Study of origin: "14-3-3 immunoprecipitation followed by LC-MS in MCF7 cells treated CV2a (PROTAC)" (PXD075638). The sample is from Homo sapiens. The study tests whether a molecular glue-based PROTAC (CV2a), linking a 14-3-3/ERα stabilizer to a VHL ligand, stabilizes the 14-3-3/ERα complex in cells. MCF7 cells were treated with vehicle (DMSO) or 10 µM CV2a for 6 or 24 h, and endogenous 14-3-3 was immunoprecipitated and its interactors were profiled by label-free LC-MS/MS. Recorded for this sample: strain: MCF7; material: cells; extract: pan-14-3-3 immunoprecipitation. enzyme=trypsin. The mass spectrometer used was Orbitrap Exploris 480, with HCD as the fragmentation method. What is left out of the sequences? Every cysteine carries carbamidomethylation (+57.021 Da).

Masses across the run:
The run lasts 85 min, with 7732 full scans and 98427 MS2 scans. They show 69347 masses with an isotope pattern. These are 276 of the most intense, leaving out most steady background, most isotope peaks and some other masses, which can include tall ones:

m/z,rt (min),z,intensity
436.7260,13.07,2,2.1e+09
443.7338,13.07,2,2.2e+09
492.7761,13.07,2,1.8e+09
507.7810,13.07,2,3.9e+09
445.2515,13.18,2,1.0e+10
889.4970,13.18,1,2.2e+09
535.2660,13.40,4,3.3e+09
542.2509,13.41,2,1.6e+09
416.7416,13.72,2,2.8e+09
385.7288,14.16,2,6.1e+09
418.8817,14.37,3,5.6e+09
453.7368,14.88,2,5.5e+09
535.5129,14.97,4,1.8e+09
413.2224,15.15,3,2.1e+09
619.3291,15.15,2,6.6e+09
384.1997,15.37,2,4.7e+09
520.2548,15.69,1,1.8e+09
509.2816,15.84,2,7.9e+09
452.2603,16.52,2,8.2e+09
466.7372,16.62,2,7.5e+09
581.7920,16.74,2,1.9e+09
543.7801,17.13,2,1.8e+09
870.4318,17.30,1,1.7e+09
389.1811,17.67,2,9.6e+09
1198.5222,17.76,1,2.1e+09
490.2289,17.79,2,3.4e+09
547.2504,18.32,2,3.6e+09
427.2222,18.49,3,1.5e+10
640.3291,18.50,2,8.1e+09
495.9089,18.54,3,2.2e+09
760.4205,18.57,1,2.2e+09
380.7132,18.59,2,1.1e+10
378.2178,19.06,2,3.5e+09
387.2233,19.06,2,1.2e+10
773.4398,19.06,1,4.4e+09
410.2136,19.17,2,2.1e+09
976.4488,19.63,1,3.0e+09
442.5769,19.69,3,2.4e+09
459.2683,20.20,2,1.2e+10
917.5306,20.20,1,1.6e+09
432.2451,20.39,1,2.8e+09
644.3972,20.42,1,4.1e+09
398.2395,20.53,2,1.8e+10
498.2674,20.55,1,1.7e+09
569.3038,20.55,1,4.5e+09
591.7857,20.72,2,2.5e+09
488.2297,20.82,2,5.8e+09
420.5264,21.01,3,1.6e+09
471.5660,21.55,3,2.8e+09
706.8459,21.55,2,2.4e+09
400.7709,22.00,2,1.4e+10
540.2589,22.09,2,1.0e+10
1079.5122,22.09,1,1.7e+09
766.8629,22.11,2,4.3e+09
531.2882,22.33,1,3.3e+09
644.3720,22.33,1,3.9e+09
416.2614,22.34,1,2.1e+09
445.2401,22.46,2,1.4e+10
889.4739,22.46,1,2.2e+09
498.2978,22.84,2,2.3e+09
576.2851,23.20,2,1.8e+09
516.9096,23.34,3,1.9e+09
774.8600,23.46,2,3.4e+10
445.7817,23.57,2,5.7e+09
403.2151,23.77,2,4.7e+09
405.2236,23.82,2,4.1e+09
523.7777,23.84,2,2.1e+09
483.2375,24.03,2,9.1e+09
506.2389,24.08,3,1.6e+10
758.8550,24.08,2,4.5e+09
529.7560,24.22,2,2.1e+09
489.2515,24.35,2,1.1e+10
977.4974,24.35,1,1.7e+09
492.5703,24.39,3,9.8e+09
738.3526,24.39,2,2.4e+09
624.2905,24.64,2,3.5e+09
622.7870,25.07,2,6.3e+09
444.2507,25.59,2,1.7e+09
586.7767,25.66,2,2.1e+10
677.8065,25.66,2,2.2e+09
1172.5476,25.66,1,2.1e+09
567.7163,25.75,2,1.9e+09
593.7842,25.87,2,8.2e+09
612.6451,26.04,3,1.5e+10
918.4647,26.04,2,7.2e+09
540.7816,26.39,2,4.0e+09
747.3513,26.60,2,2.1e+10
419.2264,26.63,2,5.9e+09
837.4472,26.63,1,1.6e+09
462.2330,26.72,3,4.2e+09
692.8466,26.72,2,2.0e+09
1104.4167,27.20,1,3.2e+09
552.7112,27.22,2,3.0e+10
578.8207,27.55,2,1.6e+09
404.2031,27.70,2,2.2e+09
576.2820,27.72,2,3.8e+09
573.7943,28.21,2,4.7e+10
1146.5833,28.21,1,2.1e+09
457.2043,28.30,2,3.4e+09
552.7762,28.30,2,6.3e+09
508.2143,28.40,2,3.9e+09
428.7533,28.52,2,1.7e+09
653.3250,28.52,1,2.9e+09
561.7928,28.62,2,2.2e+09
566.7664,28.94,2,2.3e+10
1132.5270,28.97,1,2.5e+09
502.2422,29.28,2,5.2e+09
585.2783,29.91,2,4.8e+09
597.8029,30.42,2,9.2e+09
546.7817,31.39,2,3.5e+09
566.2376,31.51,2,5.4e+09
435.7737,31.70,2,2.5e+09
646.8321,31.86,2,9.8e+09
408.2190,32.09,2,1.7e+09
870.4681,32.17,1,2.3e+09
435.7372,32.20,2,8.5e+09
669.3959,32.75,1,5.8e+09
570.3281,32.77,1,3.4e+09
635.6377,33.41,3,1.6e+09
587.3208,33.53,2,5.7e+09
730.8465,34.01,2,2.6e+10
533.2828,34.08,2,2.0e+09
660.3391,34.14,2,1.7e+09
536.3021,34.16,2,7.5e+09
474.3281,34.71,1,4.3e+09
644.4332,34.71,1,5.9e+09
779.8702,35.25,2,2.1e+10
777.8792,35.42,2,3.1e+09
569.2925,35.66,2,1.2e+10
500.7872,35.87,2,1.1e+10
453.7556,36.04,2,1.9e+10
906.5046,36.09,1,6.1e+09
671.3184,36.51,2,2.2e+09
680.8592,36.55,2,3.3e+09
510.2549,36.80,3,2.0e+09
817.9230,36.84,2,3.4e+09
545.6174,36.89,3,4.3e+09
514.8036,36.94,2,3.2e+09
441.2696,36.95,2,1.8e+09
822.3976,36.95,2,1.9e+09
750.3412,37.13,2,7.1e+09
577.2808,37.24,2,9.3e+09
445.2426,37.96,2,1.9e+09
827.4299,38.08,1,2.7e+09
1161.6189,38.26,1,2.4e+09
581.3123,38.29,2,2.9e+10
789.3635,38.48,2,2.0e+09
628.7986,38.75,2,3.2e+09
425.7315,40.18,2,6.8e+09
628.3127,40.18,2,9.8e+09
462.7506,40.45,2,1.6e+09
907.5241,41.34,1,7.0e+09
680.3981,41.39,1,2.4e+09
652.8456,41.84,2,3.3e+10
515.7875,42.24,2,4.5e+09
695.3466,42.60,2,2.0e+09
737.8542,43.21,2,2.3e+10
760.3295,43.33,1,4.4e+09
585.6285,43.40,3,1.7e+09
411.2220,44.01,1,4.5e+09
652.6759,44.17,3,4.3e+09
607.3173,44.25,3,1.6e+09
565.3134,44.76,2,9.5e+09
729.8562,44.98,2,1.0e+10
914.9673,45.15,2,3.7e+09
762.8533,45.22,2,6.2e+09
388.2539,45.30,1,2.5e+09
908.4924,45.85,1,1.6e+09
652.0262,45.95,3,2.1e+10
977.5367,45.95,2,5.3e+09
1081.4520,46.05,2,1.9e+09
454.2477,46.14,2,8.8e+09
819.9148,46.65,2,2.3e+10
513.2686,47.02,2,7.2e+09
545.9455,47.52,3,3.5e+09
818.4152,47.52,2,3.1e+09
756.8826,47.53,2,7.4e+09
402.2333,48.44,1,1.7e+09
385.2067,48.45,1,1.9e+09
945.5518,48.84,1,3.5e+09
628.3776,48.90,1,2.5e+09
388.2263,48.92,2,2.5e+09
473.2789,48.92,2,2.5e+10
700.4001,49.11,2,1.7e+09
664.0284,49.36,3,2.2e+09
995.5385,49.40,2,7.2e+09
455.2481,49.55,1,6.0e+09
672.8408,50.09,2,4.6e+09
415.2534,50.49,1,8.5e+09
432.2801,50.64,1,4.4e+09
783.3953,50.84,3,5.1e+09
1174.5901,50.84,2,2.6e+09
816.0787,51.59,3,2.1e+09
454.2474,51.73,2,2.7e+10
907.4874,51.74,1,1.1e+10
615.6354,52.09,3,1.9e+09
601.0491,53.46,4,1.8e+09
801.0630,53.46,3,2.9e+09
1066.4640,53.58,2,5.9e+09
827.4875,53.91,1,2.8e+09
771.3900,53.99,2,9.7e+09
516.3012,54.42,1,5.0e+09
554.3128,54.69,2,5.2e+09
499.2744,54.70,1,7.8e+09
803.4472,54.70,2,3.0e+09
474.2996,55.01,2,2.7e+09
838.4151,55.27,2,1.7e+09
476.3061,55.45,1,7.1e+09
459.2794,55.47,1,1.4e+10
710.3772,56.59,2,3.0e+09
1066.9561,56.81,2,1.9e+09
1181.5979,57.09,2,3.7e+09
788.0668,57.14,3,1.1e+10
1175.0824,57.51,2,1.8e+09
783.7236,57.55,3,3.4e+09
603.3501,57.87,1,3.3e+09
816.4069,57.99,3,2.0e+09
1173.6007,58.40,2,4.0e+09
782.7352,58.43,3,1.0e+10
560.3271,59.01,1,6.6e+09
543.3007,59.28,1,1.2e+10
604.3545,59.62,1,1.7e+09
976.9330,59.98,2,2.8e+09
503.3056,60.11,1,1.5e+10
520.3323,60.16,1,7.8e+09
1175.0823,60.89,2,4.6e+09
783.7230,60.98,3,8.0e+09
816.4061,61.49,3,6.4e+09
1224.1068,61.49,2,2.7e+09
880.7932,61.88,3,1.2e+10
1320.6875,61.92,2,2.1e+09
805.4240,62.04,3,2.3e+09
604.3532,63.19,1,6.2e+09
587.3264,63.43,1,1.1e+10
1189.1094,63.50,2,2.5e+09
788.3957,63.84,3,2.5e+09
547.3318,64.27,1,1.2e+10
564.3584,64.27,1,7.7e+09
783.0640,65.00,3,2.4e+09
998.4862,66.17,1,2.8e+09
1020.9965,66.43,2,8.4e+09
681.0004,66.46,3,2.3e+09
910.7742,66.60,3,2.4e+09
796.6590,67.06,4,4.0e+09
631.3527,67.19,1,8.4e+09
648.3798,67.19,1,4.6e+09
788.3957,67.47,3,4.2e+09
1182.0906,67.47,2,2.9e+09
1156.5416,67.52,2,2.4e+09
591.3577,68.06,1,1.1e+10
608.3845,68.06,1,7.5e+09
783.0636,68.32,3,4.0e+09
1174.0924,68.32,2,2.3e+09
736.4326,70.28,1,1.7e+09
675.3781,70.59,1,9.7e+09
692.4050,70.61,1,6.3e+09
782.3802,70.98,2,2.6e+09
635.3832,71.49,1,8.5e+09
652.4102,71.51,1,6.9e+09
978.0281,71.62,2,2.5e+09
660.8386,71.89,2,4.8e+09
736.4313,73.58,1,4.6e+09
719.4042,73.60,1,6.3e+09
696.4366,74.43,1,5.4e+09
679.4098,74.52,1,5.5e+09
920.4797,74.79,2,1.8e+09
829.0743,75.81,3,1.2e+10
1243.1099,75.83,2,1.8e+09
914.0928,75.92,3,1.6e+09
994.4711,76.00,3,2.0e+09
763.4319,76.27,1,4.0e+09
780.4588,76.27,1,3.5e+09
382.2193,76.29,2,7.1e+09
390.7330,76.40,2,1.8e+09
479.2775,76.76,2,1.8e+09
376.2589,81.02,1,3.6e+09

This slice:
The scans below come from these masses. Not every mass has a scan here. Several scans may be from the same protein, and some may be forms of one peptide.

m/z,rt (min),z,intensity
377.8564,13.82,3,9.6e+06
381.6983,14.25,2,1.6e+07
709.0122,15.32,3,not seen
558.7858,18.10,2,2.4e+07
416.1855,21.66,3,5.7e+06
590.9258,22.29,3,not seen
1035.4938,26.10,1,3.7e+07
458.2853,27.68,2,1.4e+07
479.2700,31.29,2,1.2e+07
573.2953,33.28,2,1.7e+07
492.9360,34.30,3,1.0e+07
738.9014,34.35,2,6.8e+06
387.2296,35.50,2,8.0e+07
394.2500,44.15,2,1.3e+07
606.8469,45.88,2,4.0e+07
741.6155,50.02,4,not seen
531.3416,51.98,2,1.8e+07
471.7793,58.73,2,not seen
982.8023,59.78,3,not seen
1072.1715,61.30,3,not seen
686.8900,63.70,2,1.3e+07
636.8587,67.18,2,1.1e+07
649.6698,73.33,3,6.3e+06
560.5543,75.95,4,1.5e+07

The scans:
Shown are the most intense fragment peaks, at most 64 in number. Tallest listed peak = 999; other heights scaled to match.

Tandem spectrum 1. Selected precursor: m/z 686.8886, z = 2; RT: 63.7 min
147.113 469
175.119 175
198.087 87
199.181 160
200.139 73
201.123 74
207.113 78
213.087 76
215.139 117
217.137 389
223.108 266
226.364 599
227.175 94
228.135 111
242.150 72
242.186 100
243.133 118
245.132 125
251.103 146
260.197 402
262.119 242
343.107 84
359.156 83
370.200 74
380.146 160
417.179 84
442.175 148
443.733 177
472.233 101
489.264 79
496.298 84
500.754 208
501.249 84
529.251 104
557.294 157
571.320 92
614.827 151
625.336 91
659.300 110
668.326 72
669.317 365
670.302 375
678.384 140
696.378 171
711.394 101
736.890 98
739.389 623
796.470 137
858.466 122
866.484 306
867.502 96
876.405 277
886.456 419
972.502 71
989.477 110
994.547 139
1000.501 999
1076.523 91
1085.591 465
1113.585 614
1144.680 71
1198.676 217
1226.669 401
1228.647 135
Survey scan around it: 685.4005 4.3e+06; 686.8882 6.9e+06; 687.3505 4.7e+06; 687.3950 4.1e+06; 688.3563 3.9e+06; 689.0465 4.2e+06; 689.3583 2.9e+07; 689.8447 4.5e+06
Possible sequences:
- REWGPIFNILK, 99%
Fragment annotation: y1 147.11, internal IL-CO 199.18, internal NI-CO 200.14, internal IL 227.18, internal NI 228.14, y2-H2O 242.19, y2 260.20, internal FN 262.12, b6++ 370.20, b7++ 443.73, b3 472.23, b8++ 500.75, b4 529.25, b9++ 557.29, parent-NH3++ 678.38, a6 711.39, b6 739.39, a7 858.47, b7 886.46, a8 972.50, b8 1000.50, a9 1085.59, b9 1113.59, a10 1198.68, b10 1226.67

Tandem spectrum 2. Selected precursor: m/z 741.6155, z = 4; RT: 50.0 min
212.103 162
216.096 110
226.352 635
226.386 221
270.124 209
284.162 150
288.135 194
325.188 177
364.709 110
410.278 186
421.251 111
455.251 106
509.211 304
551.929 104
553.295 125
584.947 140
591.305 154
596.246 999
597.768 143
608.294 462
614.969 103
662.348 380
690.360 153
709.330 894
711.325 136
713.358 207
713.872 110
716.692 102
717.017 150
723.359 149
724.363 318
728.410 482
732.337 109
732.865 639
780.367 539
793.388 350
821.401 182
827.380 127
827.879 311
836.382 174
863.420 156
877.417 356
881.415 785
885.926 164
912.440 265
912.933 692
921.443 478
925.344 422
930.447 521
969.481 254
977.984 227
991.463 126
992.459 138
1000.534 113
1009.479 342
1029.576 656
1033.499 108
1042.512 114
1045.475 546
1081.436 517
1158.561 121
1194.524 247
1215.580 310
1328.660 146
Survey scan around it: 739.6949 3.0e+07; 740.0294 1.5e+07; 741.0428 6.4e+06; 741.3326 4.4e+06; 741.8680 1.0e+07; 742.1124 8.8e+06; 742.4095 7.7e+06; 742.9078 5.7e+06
Possible sequences:
- QSSSEGIHLEHHLSEVALQTALSCSSR, 90%
Fragment annotation: b2 216.10, y4 509.21, y5 596.25, y6 709.33, y19+++ 713.36, y7 780.37, b15-H2O++ 827.38, b15-NH3++ 827.88, b15++ 836.38, b16-NH3++ 877.42, y8 881.42, b16++ 885.93, b17-H2O++ 912.44, b17-NH3++ 912.93, b17++ 921.44, b26+++ 930.45, b18-NH3++ 969.48, b18++ 977.98, y9-H2O 991.46, y9-NH3 992.46, y9 1009.48, b19-NH3++ 1033.50

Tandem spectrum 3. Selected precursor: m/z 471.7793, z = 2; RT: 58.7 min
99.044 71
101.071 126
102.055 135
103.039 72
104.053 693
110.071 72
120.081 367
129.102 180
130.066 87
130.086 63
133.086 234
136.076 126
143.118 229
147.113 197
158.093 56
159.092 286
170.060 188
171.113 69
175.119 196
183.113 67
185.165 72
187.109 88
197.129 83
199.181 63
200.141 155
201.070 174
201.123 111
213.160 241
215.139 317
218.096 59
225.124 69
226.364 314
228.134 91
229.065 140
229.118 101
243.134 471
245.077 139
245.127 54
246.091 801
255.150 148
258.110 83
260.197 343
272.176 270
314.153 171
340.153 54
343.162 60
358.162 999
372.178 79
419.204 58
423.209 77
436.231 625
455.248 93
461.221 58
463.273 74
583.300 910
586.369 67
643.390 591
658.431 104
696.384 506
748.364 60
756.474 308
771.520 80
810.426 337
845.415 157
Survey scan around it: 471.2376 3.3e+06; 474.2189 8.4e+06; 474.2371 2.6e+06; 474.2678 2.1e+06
Possible sequences:
- WLGNLLAR, 90%
Fragment annotation: y1-NH3 158.09, imm W 159.09, y1 175.12, a2 272.18, parent-NH3++ 463.27, y5 586.37, y6 643.39, y7 756.47
Probably co-isolated: MNIFGGFR, charge 2, m/z 471.24; its peaks: b2 246.09, y4 436.23, y5 583.30, y6 696.38, y7 810.43

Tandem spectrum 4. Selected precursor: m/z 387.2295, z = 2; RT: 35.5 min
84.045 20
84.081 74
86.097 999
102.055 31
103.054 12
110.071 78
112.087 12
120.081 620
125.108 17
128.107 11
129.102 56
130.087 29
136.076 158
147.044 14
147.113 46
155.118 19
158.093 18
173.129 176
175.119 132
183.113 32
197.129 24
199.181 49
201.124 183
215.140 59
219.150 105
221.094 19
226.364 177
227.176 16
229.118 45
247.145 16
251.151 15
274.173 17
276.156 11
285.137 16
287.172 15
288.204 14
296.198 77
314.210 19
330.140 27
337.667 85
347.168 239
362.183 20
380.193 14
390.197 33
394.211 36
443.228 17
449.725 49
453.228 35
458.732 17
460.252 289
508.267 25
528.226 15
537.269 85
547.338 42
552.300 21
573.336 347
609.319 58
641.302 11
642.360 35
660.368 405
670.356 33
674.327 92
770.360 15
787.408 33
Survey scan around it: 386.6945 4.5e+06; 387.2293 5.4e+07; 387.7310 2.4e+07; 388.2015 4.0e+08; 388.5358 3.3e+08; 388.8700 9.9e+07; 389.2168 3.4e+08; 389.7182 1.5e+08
Possible sequences:
- LSLIGDR, 80%
- other, 20%
Fragment annotation: imm L/I 86.10, imm R-NH3 112.09, y1-NH3 158.09, a2 173.13, y1 175.12, b2-H2O 183.11, internal LI-CO 199.18, b2 201.12, internal LI 227.18, y5++ 287.17, b3-H2O 296.20, b3 314.21, y3-NH3 330.14, y3 347.17, y4-NH3 443.23, y4 460.25, y5 573.34, y6-H2O 642.36, y6 660.37
Probably co-isolated: FVEIHFNEK, charge 3, m/z 388.20; its peaks: y1 147.11, b2 247.15, y2 276.16, y3 390.20, y4 537.27, y5 674.33, y6 787.41

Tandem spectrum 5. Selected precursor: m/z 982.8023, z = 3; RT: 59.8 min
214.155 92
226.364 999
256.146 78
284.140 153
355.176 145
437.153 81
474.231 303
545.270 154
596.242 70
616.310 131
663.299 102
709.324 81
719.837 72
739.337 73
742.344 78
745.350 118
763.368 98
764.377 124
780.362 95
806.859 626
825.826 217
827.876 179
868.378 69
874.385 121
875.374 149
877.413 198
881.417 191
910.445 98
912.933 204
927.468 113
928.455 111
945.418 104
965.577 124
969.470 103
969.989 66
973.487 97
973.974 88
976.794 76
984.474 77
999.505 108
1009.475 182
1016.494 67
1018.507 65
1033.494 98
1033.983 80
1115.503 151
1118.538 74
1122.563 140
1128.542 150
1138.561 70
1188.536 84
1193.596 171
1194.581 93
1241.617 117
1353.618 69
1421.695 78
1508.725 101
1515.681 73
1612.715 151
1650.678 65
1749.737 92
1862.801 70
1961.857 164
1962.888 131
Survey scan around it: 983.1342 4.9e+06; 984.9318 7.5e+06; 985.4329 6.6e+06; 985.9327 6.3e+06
Compared with scan 2, this peptide measures about 17.05 Da lighter. Shared peaks include that scan's y5, y6, y7, y8 and y9. Moved by the same mass, divided by the ion's charge: that scan's b15++ to 827.88, b16++ to 877.41, b17++ to 912.93, b18++ to 969.47.
Possible sequences:
- (pyro)-QSSSEGIHLEHHLSEVALQTALSCSSR, 90%
Fragment annotation: y5 596.24, b12++ 663.30, y6 709.32, b13++ 719.84, b14++ 763.37, y7 780.36, b15++ 827.88, b16++ 877.41, y8 881.42, b17++ 912.93, b18++ 969.47, parent-H2O+++ 976.79, y9 1009.48, b19++ 1033.49, y10 1122.56, b11 1188.54, y11 1193.60, y13 1421.70, y14 1508.73

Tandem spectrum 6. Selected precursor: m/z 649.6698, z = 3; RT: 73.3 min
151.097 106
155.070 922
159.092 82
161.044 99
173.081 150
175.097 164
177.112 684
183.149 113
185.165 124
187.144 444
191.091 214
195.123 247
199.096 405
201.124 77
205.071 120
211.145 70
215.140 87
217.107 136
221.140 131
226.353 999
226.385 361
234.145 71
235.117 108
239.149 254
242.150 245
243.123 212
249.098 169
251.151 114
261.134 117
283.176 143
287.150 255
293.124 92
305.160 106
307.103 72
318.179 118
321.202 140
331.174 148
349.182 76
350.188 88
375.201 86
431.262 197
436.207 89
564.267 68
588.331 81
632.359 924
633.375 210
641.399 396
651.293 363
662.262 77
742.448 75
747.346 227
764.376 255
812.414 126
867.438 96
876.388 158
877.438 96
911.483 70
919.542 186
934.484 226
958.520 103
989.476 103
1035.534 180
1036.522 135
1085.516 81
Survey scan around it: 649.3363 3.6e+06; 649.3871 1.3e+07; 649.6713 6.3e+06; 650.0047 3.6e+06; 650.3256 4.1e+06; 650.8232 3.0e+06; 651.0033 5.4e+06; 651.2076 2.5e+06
Possible sequences:
- TLDFHFDISETPIIGNK, 90%
Fragment annotation: a2 187.14, b2 215.14, y3 318.18, y6++ 321.20, y4 431.26, y6 641.40, y7 742.45, b7 876.39, y9 958.52, b8 989.48
Probably co-isolated: LQVELDNVTGLLSQSDSK, charge 3, m/z 649.34; its peaks: y2 234.15, b2 242.15, y4 436.21, y5 564.27, y6 651.29, y7 764.38, b7 812.41, b8 911.48, y9 934.48, y10 1035.53

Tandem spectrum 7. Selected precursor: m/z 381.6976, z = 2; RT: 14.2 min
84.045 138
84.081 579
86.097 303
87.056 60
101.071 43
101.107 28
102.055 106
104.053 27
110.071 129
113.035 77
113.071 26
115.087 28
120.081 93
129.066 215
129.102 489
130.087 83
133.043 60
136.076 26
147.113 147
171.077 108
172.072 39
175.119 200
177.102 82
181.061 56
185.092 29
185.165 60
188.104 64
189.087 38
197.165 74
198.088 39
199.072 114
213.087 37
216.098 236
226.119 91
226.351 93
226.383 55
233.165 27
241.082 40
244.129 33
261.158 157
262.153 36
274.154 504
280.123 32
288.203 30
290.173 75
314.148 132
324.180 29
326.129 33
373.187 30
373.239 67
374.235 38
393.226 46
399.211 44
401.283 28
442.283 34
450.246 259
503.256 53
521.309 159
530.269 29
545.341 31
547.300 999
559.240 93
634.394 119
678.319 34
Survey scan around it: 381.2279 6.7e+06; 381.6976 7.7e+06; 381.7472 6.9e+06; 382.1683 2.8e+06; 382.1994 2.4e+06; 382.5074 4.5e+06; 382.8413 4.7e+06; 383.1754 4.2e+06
Possible sequences:
- TNPGAFR, 95%
Fragment annotation: imm N 87.06, imm F 120.08, y1 175.12, a2 188.10, b2-H2O 198.09, b2-NH3 199.07, b2 216.10, internal PGA 226.12, y5++ 274.15, parent-NH3++ 373.19, y3 393.23, y4 450.25, y5-NH3 530.27, y5 547.30

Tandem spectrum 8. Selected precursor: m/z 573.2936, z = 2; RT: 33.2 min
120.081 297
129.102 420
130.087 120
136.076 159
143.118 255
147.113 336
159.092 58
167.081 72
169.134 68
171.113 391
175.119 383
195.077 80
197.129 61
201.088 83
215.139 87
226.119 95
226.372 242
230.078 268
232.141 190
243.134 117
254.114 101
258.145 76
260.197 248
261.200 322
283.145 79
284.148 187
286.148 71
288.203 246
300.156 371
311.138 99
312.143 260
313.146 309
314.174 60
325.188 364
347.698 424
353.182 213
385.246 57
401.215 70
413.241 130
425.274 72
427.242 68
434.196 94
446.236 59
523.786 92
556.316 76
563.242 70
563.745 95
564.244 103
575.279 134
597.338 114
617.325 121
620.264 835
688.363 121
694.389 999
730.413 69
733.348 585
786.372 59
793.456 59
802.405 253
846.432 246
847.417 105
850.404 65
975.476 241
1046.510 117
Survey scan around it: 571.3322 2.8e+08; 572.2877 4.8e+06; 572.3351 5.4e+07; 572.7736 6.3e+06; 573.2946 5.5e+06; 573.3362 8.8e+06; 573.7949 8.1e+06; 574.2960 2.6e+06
Possible sequences:
- VAELLGESDGR, 99%
Fragment annotation: a2 143.12, b2 171.11, y1 175.12, y2 232.14, b3 300.16, a4 385.25, b4 413.24, y4 434.20, y5 563.24, y6 620.26, y7 733.35, y8 846.43, y9 975.48, y10 1046.51

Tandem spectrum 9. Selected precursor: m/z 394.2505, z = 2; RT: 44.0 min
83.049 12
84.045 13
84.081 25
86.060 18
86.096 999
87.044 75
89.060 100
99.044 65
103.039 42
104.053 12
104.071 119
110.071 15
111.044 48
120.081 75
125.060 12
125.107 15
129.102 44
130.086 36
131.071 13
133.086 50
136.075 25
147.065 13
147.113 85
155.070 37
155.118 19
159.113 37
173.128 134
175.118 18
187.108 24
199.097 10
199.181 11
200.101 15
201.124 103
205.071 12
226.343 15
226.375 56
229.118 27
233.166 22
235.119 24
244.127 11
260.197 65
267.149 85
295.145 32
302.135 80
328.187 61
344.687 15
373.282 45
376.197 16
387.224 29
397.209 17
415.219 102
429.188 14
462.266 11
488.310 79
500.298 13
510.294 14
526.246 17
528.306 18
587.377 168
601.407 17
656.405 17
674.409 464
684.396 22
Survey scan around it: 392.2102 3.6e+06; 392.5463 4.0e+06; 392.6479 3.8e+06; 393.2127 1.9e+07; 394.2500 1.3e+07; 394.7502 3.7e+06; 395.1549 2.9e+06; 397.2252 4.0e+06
Possible sequences:
- LSVDLIK, 99%
Fragment annotation: imm K-NH3 84.08, imm L/I 86.10, y1-H2O 129.10, y1-NH3 130.09, y1 147.11, internal SV-CO 159.11, a2 173.13, internal SV 187.11, b2 201.12, internal DL 229.12, y2 260.20, internal SVD 302.14, internal VDL 328.19, y3 373.28, a4 387.22, b4-H2O 397.21, b4 415.22, y4 488.31, b5-H2O 510.29, b5 528.31, y5 587.38, y6-H2O 656.41, y6 674.41

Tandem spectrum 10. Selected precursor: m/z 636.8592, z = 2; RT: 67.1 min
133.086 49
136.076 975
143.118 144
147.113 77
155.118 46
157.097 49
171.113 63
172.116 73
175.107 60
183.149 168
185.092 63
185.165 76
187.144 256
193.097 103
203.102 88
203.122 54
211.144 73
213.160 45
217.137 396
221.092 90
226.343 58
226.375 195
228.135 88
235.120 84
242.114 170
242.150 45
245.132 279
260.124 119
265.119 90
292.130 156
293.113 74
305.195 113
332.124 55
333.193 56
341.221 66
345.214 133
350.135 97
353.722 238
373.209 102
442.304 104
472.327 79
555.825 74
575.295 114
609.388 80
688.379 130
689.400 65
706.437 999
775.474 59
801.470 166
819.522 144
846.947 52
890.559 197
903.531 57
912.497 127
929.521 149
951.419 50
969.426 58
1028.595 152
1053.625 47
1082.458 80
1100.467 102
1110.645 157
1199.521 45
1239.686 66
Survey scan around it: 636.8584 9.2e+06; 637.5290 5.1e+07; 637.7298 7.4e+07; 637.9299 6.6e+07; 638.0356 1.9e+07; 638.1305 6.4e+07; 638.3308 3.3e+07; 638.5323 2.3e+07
Possible sequences:
- MLVQLINQWK, 99%
Fragment annotation: y1 147.11, a2 217.14, b2 245.13, y2 333.19, y4 575.30, y5 688.38, y6 801.47, y7-NH3 912.50, y7 929.52, y8 1028.60
Probably co-isolated: TTGIVMDSGDGVTHTVPIYEGYALPHAILR, charge 5, m/z 637.53; its peaks: b2 203.10, b3 260.12, b4 373.21, y4 472.33, y5 609.39, y6 706.44, y7 819.52, y8 890.56, y9 1053.63, y10 1110.65, y11 1239.69

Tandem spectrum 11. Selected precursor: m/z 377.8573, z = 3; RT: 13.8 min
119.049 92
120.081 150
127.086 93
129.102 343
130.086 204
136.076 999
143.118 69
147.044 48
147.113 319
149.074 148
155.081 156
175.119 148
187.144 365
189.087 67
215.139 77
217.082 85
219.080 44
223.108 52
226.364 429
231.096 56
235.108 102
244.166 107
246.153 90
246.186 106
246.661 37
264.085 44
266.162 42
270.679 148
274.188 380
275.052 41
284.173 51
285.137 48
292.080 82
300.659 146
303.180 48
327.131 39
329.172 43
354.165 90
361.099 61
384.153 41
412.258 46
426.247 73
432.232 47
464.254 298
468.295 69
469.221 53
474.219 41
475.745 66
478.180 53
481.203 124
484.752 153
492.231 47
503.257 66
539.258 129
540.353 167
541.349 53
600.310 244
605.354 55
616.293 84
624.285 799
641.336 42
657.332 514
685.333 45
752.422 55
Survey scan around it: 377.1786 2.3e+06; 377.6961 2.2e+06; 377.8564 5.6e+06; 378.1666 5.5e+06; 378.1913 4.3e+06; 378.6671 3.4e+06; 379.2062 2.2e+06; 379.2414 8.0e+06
Possible sequences:
- YSEFHALHK, 99%
Fragment annotation: imm F 120.08, y1-H2O 129.10, y1-NH3 130.09, imm Y 136.08, y1 147.11, a2 223.11, y2-H2O 266.16, y2 284.17, y5++ 303.18, y7-H2O++ 432.23, y4 468.30, y8-H2O++ 475.75, y8++ 484.75, y5 605.35, y6 752.42

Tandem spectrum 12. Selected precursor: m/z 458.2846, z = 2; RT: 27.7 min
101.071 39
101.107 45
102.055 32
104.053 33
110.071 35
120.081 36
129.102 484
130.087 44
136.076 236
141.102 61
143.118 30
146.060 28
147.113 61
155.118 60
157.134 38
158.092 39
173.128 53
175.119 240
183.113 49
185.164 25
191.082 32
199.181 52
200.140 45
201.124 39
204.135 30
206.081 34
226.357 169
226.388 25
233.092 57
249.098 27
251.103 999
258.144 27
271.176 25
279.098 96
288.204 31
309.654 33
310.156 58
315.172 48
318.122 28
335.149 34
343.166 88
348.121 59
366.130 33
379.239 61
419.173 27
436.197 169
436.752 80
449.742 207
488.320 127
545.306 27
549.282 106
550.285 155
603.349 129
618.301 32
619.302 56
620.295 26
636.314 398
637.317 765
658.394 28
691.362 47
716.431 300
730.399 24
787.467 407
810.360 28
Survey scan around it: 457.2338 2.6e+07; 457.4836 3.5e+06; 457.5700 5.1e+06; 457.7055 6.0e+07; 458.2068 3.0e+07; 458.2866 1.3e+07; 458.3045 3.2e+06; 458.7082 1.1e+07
Possible sequences:
- KALDSILR, 99%
Fragment annotation: a1 101.11, y1-NH3 158.09, y1 175.12, b2-NH3 183.11, b2 200.14, b5++ 258.14, y2-NH3 271.18, y2 288.20, y4 488.32, y5 603.35, y6 716.43, y7 787.47

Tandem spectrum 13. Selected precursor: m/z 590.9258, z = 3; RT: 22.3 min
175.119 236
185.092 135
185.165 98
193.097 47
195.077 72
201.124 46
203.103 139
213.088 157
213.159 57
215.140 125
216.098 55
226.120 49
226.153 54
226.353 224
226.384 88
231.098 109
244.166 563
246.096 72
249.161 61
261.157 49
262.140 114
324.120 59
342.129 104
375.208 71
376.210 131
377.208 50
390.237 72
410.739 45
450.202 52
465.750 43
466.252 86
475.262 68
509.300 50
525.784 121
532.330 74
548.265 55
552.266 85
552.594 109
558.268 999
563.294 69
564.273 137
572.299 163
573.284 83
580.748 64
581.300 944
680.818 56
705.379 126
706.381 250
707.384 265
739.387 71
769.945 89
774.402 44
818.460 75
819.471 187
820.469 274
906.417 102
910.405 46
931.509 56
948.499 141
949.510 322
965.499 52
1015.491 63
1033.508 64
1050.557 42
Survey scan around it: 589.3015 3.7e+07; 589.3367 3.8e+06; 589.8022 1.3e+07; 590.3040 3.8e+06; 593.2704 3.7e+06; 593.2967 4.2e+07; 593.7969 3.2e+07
Possible sequences: none found

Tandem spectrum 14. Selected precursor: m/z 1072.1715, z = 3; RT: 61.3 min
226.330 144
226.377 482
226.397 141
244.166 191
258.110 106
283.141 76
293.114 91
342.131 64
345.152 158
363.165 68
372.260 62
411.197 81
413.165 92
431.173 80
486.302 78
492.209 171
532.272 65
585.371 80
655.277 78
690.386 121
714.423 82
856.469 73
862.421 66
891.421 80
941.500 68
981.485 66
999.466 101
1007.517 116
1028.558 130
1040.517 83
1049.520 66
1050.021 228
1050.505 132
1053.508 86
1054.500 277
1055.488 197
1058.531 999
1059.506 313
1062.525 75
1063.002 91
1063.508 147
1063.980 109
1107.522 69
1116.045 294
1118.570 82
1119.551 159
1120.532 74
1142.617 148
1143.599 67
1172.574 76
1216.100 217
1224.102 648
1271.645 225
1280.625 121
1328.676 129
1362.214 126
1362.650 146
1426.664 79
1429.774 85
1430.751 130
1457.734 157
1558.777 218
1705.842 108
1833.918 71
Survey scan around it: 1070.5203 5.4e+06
Possible sequences:
- FSQEYESIDPGQQFTWENSNLEVNKPK, 99%
Fragment annotation: y2 244.17, internal QE 258.11, internal PGQ 283.14, internal EY 293.11, b3-H2O 345.15, b3 363.17, y3 372.26, internal PGQQ 411.20, y4 486.30, b4 492.21, y5 585.37, b5 655.28, y6 714.42, y16++ 981.49, y9 1028.56, y18-H2O++ 1049.52, y18-NH3++ 1050.02, y18++ 1058.53, y19-NH3++ 1107.52, y19++ 1116.05, y10 1142.62, y20++ 1172.57, y21++ 1216.10, y11 1271.65, y22++ 1280.63, y24++ 1426.66, y12 1457.73, y13 1558.78, y14 1705.84, y15 1833.92

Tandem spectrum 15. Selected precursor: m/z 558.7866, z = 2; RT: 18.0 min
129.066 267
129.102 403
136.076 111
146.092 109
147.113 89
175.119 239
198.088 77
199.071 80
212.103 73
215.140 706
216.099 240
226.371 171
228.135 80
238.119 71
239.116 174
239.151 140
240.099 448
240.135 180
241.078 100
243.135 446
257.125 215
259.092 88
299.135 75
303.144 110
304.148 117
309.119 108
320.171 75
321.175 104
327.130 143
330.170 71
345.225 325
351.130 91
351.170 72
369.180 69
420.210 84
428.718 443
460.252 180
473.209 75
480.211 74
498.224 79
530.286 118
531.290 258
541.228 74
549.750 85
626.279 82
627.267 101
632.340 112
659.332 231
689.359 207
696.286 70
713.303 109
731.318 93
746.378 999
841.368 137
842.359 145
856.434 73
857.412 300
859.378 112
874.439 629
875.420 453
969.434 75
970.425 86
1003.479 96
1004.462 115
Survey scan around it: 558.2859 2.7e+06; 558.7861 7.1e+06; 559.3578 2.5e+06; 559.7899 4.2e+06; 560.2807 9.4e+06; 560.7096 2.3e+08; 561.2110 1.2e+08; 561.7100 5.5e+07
Possible sequences:
- LEQGGTADGLR, 99%
Fragment annotation: y1 175.12, internal GGT-H2O 198.09, a2 215.14, internal GGT 216.10, b2 243.14, y3 345.23, y9-H2O++ 428.72, y4 460.25, y5 531.29, y6 632.34, y7 689.36, y8 746.38, y9-H2O 856.43, y9-NH3 857.41, y9 874.44, y10 1003.48

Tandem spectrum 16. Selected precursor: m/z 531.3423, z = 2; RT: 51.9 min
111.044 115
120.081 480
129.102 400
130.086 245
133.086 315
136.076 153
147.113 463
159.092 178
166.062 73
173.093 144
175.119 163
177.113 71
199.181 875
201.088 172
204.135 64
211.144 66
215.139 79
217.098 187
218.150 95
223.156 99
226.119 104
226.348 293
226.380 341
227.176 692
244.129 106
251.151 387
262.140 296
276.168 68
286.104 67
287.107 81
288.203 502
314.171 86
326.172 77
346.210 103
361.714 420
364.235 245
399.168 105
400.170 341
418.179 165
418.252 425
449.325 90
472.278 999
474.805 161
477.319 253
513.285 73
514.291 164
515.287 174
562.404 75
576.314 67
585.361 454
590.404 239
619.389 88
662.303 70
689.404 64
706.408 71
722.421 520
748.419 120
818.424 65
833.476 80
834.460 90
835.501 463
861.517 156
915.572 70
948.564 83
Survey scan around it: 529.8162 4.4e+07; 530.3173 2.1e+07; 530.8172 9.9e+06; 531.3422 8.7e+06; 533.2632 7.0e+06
Possible sequences:
- LLIHLPLDK, 99%
Fragment annotation: y1-H2O 129.10, y1-NH3 130.09, y1 147.11, a2 199.18, internal LP 211.14, internal IH-CO 223.16, b2 227.18, y2-H2O 244.13, internal IH 251.15, y2 262.14, internal PLD 326.17, y6++ 361.71, internal LIH 364.24, y7++ 418.25, a4 449.33, y4 472.28, b4 477.32, y5 585.36, b5 590.40, y6 722.42, y7 835.50, b8 915.57

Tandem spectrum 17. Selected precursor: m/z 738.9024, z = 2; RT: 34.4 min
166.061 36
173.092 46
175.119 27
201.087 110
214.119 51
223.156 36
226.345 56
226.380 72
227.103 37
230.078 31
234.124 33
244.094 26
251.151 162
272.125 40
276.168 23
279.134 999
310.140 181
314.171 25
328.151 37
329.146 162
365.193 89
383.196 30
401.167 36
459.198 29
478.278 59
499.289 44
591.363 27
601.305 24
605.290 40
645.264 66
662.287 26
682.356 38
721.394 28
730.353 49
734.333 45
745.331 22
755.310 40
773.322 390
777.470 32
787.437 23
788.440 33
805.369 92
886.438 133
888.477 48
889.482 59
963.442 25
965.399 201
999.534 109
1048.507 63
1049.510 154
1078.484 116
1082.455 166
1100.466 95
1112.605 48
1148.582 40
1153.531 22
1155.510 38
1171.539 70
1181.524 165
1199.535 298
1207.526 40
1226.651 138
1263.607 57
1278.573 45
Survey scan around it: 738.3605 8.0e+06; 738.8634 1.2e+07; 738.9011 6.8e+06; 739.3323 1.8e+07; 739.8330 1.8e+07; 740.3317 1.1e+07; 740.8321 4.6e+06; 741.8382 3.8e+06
Possible sequences:
- LHNILGVETGGPGGR, 99%
Fragment annotation: y1 175.12, a2 223.16, b2 251.15, b3 365.19, b4 478.28, b5 591.36, y7 601.31, y14++ 682.36, y8 730.35, y10 886.44, y12 1112.61, y13 1226.65
Probably co-isolated: AEAELCAEAEETR, charge 2, m/z 739.83; its peaks: b2 201.09, b3 272.13, y2 276.17, b4 401.17, y5 605.29, y6 734.33, y7 805.37, y8 965.40, y9 1078.48, y10 1207.53

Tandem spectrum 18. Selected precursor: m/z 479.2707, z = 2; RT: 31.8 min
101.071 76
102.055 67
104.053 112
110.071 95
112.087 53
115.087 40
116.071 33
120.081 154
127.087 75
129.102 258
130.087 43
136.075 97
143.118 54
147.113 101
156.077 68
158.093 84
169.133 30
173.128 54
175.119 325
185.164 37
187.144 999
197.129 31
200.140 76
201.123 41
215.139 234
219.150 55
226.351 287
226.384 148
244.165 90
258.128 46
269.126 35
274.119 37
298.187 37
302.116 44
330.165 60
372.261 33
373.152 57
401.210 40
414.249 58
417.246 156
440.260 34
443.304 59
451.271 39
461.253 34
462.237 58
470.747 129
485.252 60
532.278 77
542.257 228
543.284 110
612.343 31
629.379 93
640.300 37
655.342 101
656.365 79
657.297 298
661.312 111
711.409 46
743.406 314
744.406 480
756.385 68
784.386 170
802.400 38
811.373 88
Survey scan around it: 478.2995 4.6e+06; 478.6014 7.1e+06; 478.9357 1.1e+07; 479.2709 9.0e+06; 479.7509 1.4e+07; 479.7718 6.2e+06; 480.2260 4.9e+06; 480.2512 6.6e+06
Possible sequences:
- TLSLEAPAR, 99%
Fragment annotation: imm E 102.06, imm R-NH3 112.09, y1-NH3 158.09, y1 175.12, a2 187.14, b2-H2O 197.13, b2 215.14, internal SLE 330.17, y4 414.25, y5 543.28, y6 656.37, y7 743.41

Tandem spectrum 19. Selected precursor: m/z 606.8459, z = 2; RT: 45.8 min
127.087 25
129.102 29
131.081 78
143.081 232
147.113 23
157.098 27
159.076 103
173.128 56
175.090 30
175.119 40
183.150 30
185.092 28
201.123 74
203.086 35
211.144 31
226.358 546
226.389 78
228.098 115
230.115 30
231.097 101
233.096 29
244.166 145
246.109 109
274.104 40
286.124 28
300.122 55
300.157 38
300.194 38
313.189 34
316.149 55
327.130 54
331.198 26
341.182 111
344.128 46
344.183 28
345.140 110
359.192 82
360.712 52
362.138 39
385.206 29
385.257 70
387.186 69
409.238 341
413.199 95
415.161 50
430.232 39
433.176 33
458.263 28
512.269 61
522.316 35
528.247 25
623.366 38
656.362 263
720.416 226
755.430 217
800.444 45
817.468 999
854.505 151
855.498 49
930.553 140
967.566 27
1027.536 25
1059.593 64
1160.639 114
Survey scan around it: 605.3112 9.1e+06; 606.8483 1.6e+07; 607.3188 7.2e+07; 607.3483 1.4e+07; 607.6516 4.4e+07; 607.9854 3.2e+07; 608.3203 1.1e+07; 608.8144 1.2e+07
Possible sequences:
- SASLVVPSDIPK, 99%
Fragment annotation: y1-H2O 129.10, a2 131.08, y1 147.11, b2 159.08, b3-H2O 228.10, y2 244.17, b3 246.11, internal PSD 300.12, internal SLV 300.19, internal SDI 316.15, a4 331.20, b4-H2O 341.18, b4 359.19, b5 458.26, y6 656.36, y7 755.43, y8 854.51
Probably co-isolated: AASDIAMTELPPTHPIR, charge 3, m/z 607.32; its peaks: b2 143.08, y1 175.12, b3 230.12, b4 345.14, y3 385.26, y4 522.32, y5 623.37, y6 720.42, y7 817.47, y8 930.55, y9 1059.59, y10 1160.64

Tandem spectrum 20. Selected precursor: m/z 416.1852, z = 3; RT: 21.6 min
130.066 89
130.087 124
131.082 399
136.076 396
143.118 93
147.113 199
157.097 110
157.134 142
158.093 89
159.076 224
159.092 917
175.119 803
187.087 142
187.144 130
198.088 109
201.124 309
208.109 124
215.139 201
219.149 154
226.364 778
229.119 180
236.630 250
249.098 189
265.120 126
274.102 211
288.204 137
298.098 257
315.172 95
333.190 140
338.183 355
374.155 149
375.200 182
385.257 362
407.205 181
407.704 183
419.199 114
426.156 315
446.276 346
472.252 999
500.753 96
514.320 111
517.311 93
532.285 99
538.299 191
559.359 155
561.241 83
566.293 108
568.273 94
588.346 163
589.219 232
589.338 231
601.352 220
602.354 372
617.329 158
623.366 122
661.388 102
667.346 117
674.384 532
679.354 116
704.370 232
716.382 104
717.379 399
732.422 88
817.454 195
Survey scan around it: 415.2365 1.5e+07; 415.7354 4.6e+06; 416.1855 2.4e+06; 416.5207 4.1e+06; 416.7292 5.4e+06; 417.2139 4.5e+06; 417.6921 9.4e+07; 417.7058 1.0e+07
Possible sequences:
- CHQYWPAER, 99%
Fragment annotation: imm Y 136.08, y1-NH3 158.09, imm W 159.09, y1 175.12, y4++ 236.63, b2 298.10, y3 375.20, b3 426.16, y4 472.25, b4 589.22

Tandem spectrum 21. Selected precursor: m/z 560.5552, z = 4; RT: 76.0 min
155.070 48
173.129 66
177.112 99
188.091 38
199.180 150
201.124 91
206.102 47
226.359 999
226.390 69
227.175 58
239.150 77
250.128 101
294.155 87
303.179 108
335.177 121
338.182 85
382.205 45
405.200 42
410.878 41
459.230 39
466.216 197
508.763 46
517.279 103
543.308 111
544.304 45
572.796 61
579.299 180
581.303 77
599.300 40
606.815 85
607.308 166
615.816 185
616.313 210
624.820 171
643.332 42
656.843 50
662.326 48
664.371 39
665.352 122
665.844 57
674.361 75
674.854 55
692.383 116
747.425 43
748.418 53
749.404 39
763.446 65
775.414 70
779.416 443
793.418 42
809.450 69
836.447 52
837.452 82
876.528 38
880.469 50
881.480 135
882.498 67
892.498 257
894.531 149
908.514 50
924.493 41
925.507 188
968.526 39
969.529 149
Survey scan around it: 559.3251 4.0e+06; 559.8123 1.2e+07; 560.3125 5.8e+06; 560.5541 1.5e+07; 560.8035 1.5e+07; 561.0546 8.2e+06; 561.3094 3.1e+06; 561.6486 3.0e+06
Possible sequences:
- QKEQSPHVVQSVISLIMGMK, 90%
Fragment annotation: b2-H2O 239.15, y3 335.18, y6-NH3++ 338.18, b8-NH3++ 459.23, y4 466.22, b9-NH3++ 508.76, b9++ 517.28, b10-NH3++ 572.80, y5 579.30, b10++ 581.30, b11-H2O++ 615.82, b11-NH3++ 616.31, b11++ 624.82, b12-H2O++ 665.35, b12-NH3++ 665.84, b12++ 674.36, y6 692.38, y7 779.42, y8 892.50

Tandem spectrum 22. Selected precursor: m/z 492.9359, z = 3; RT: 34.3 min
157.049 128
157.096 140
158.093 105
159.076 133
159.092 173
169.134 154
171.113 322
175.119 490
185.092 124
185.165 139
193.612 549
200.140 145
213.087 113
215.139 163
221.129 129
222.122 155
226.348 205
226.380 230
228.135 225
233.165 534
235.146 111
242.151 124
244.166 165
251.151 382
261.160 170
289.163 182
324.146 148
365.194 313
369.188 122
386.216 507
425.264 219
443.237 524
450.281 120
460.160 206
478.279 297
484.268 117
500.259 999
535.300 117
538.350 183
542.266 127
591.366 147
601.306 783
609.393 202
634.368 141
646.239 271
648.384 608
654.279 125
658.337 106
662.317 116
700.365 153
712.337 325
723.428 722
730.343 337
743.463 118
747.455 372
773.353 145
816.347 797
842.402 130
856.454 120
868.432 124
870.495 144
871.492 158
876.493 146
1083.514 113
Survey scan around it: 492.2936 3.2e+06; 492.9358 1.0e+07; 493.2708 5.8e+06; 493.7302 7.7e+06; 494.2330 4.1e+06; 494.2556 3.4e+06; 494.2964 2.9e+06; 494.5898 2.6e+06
Same neutral mass as scan 17, at another charge and at about the same time. Recurring here: scan 17's b2, b3, b4, b5, y1, y7 and y8.
Possible sequences:
- LHNILGVETGGPGGR, 99%
Fragment annotation: internal GV 157.10, y1-NH3 158.09, internal TG 159.08, internal LG 171.11, y1 175.12, y4++ 193.61, internal NI-CO 200.14, y5++ 222.12, internal NI 228.14, b2 251.15, y3 289.16, b3 365.19, y4-NH3 369.19, y4 386.22, y5 443.24, a4 450.28, b4 478.28, y6 500.26, b5 591.37, y7 601.31, b6 648.38, y8-H2O 712.34, y8 730.34, b7 747.46, y10-H2O 868.43, b8 876.49
Probably co-isolated: LFNAIIHR, charge 2, m/z 492.29; its peaks: b2 261.16, y3 425.26, y4 538.35, y6 723.43, y7 870.50

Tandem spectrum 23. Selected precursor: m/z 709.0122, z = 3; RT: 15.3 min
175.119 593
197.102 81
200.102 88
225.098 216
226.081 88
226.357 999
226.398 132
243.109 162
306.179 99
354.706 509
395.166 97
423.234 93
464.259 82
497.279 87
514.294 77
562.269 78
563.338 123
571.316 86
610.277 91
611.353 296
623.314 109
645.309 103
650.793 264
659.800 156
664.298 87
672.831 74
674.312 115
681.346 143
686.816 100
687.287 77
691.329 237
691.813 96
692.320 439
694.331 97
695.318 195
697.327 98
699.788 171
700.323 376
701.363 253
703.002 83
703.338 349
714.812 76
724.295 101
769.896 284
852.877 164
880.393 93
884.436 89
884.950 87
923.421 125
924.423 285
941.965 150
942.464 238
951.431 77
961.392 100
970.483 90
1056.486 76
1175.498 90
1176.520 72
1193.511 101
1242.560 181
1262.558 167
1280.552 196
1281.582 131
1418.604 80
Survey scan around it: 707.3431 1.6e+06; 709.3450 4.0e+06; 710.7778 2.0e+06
Possible sequences:
- NQDTQHGVANGASHPPPLER, 99%
Fragment annotation: y1 175.12, b2-H2O 225.10, b2-NH3 226.08, b2 243.11, y5++ 306.18, y6++ 354.71, y7++ 423.23, y4-NH3 497.28, y4 514.29, y5 611.35, y12++ 623.31, y14++ 701.36, parent-H2O+++ 703.00, parent-NH3+++ 703.34, b6 724.30, y15++ 769.90, b8 880.39, y17++ 884.44, y18++ 941.97, y18++ M+1 942.46, b9 951.43, b12-H2O 1175.50, b12-NH3 1176.52, b12 1193.51, b13-H2O 1262.56, b13 1280.55

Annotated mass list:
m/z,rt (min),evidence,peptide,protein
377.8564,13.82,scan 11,YSEFHALHK,SNX24 (or a close relative)
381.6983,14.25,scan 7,TNPGAFR,FRYL
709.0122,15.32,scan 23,NQDTQHGVANGASHPPPLER,FRYL
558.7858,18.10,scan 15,LEQGGTADGLR,SART1
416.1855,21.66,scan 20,CHQYWPAER,PTPRF (or a close relative)
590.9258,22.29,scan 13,no label,-
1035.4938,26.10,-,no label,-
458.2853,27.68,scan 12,KALDSILR,FRYL
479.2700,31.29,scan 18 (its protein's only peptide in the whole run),TLSLEAPAR,ABCC5 (rests on one peptide)
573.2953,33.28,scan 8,VAELLGESDGR,KLC4
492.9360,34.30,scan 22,LHNILGVETGGPGGR,DYRK1A
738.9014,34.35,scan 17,LHNILGVETGGPGGR,DYRK1A
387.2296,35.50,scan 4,LSLIGDR (uncertain),"FRYL, if the peptide is right"
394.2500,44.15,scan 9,LSVDLIK,DYRK1A (or a close relative)
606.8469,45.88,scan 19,SASLVVPSDIPK,FRYL
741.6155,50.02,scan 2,QSSSEGIHLEHHLSEVALQTALSCSSR,FRYL
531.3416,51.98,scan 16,LLIHLPLDK,FRYL
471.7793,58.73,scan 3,WLGNLLAR,PRPF8
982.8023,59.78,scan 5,(pyro)-QSSSEGIHLEHHLSEVALQTALSCSSR,FRYL
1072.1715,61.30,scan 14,FSQEYESIDPGQQFTWENSNLEVNKPK,PTPRF
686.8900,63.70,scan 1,REWGPIFNILK,L1RE1
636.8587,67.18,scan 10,MLVQLINQWK,FRYL
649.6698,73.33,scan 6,TLDFHFDISETPIIGNK,FRYL
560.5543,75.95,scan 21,QKEQSPHVVQSVISLIMGMK,FRYL

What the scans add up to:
- Scans 2, 5, 6, 7, 10, 12, 16, 19, 21 and 23: 9 peptides of Protein furry homolog-like (FRYL, O94915). These scans cover residues 208-227, 513-520, 640-649, 658-677, 943-949, 1797-1823, 2029-2037, 2253-2264 and 2292-2308 of its 3013 residues. Scan 4 may belong here too.
- Scans 9, 17 and 22: 2 peptides of Dual specificity tyrosine-phosphorylation-regulated kinase 1A (DYRK1A, Q13627). These scans cover residues 96-102 and 423-437 of its 763 residues. 1 of the peptides could also come from a close relative.
- Scans 14 and 20: 2 peptides of Receptor-type tyrosine-protein phosphatase F (PTPRF, P10586). These scans cover residues 1352-1378 and 1749-1757 of its 1907 residues. 1 of the peptides could also come from a close relative.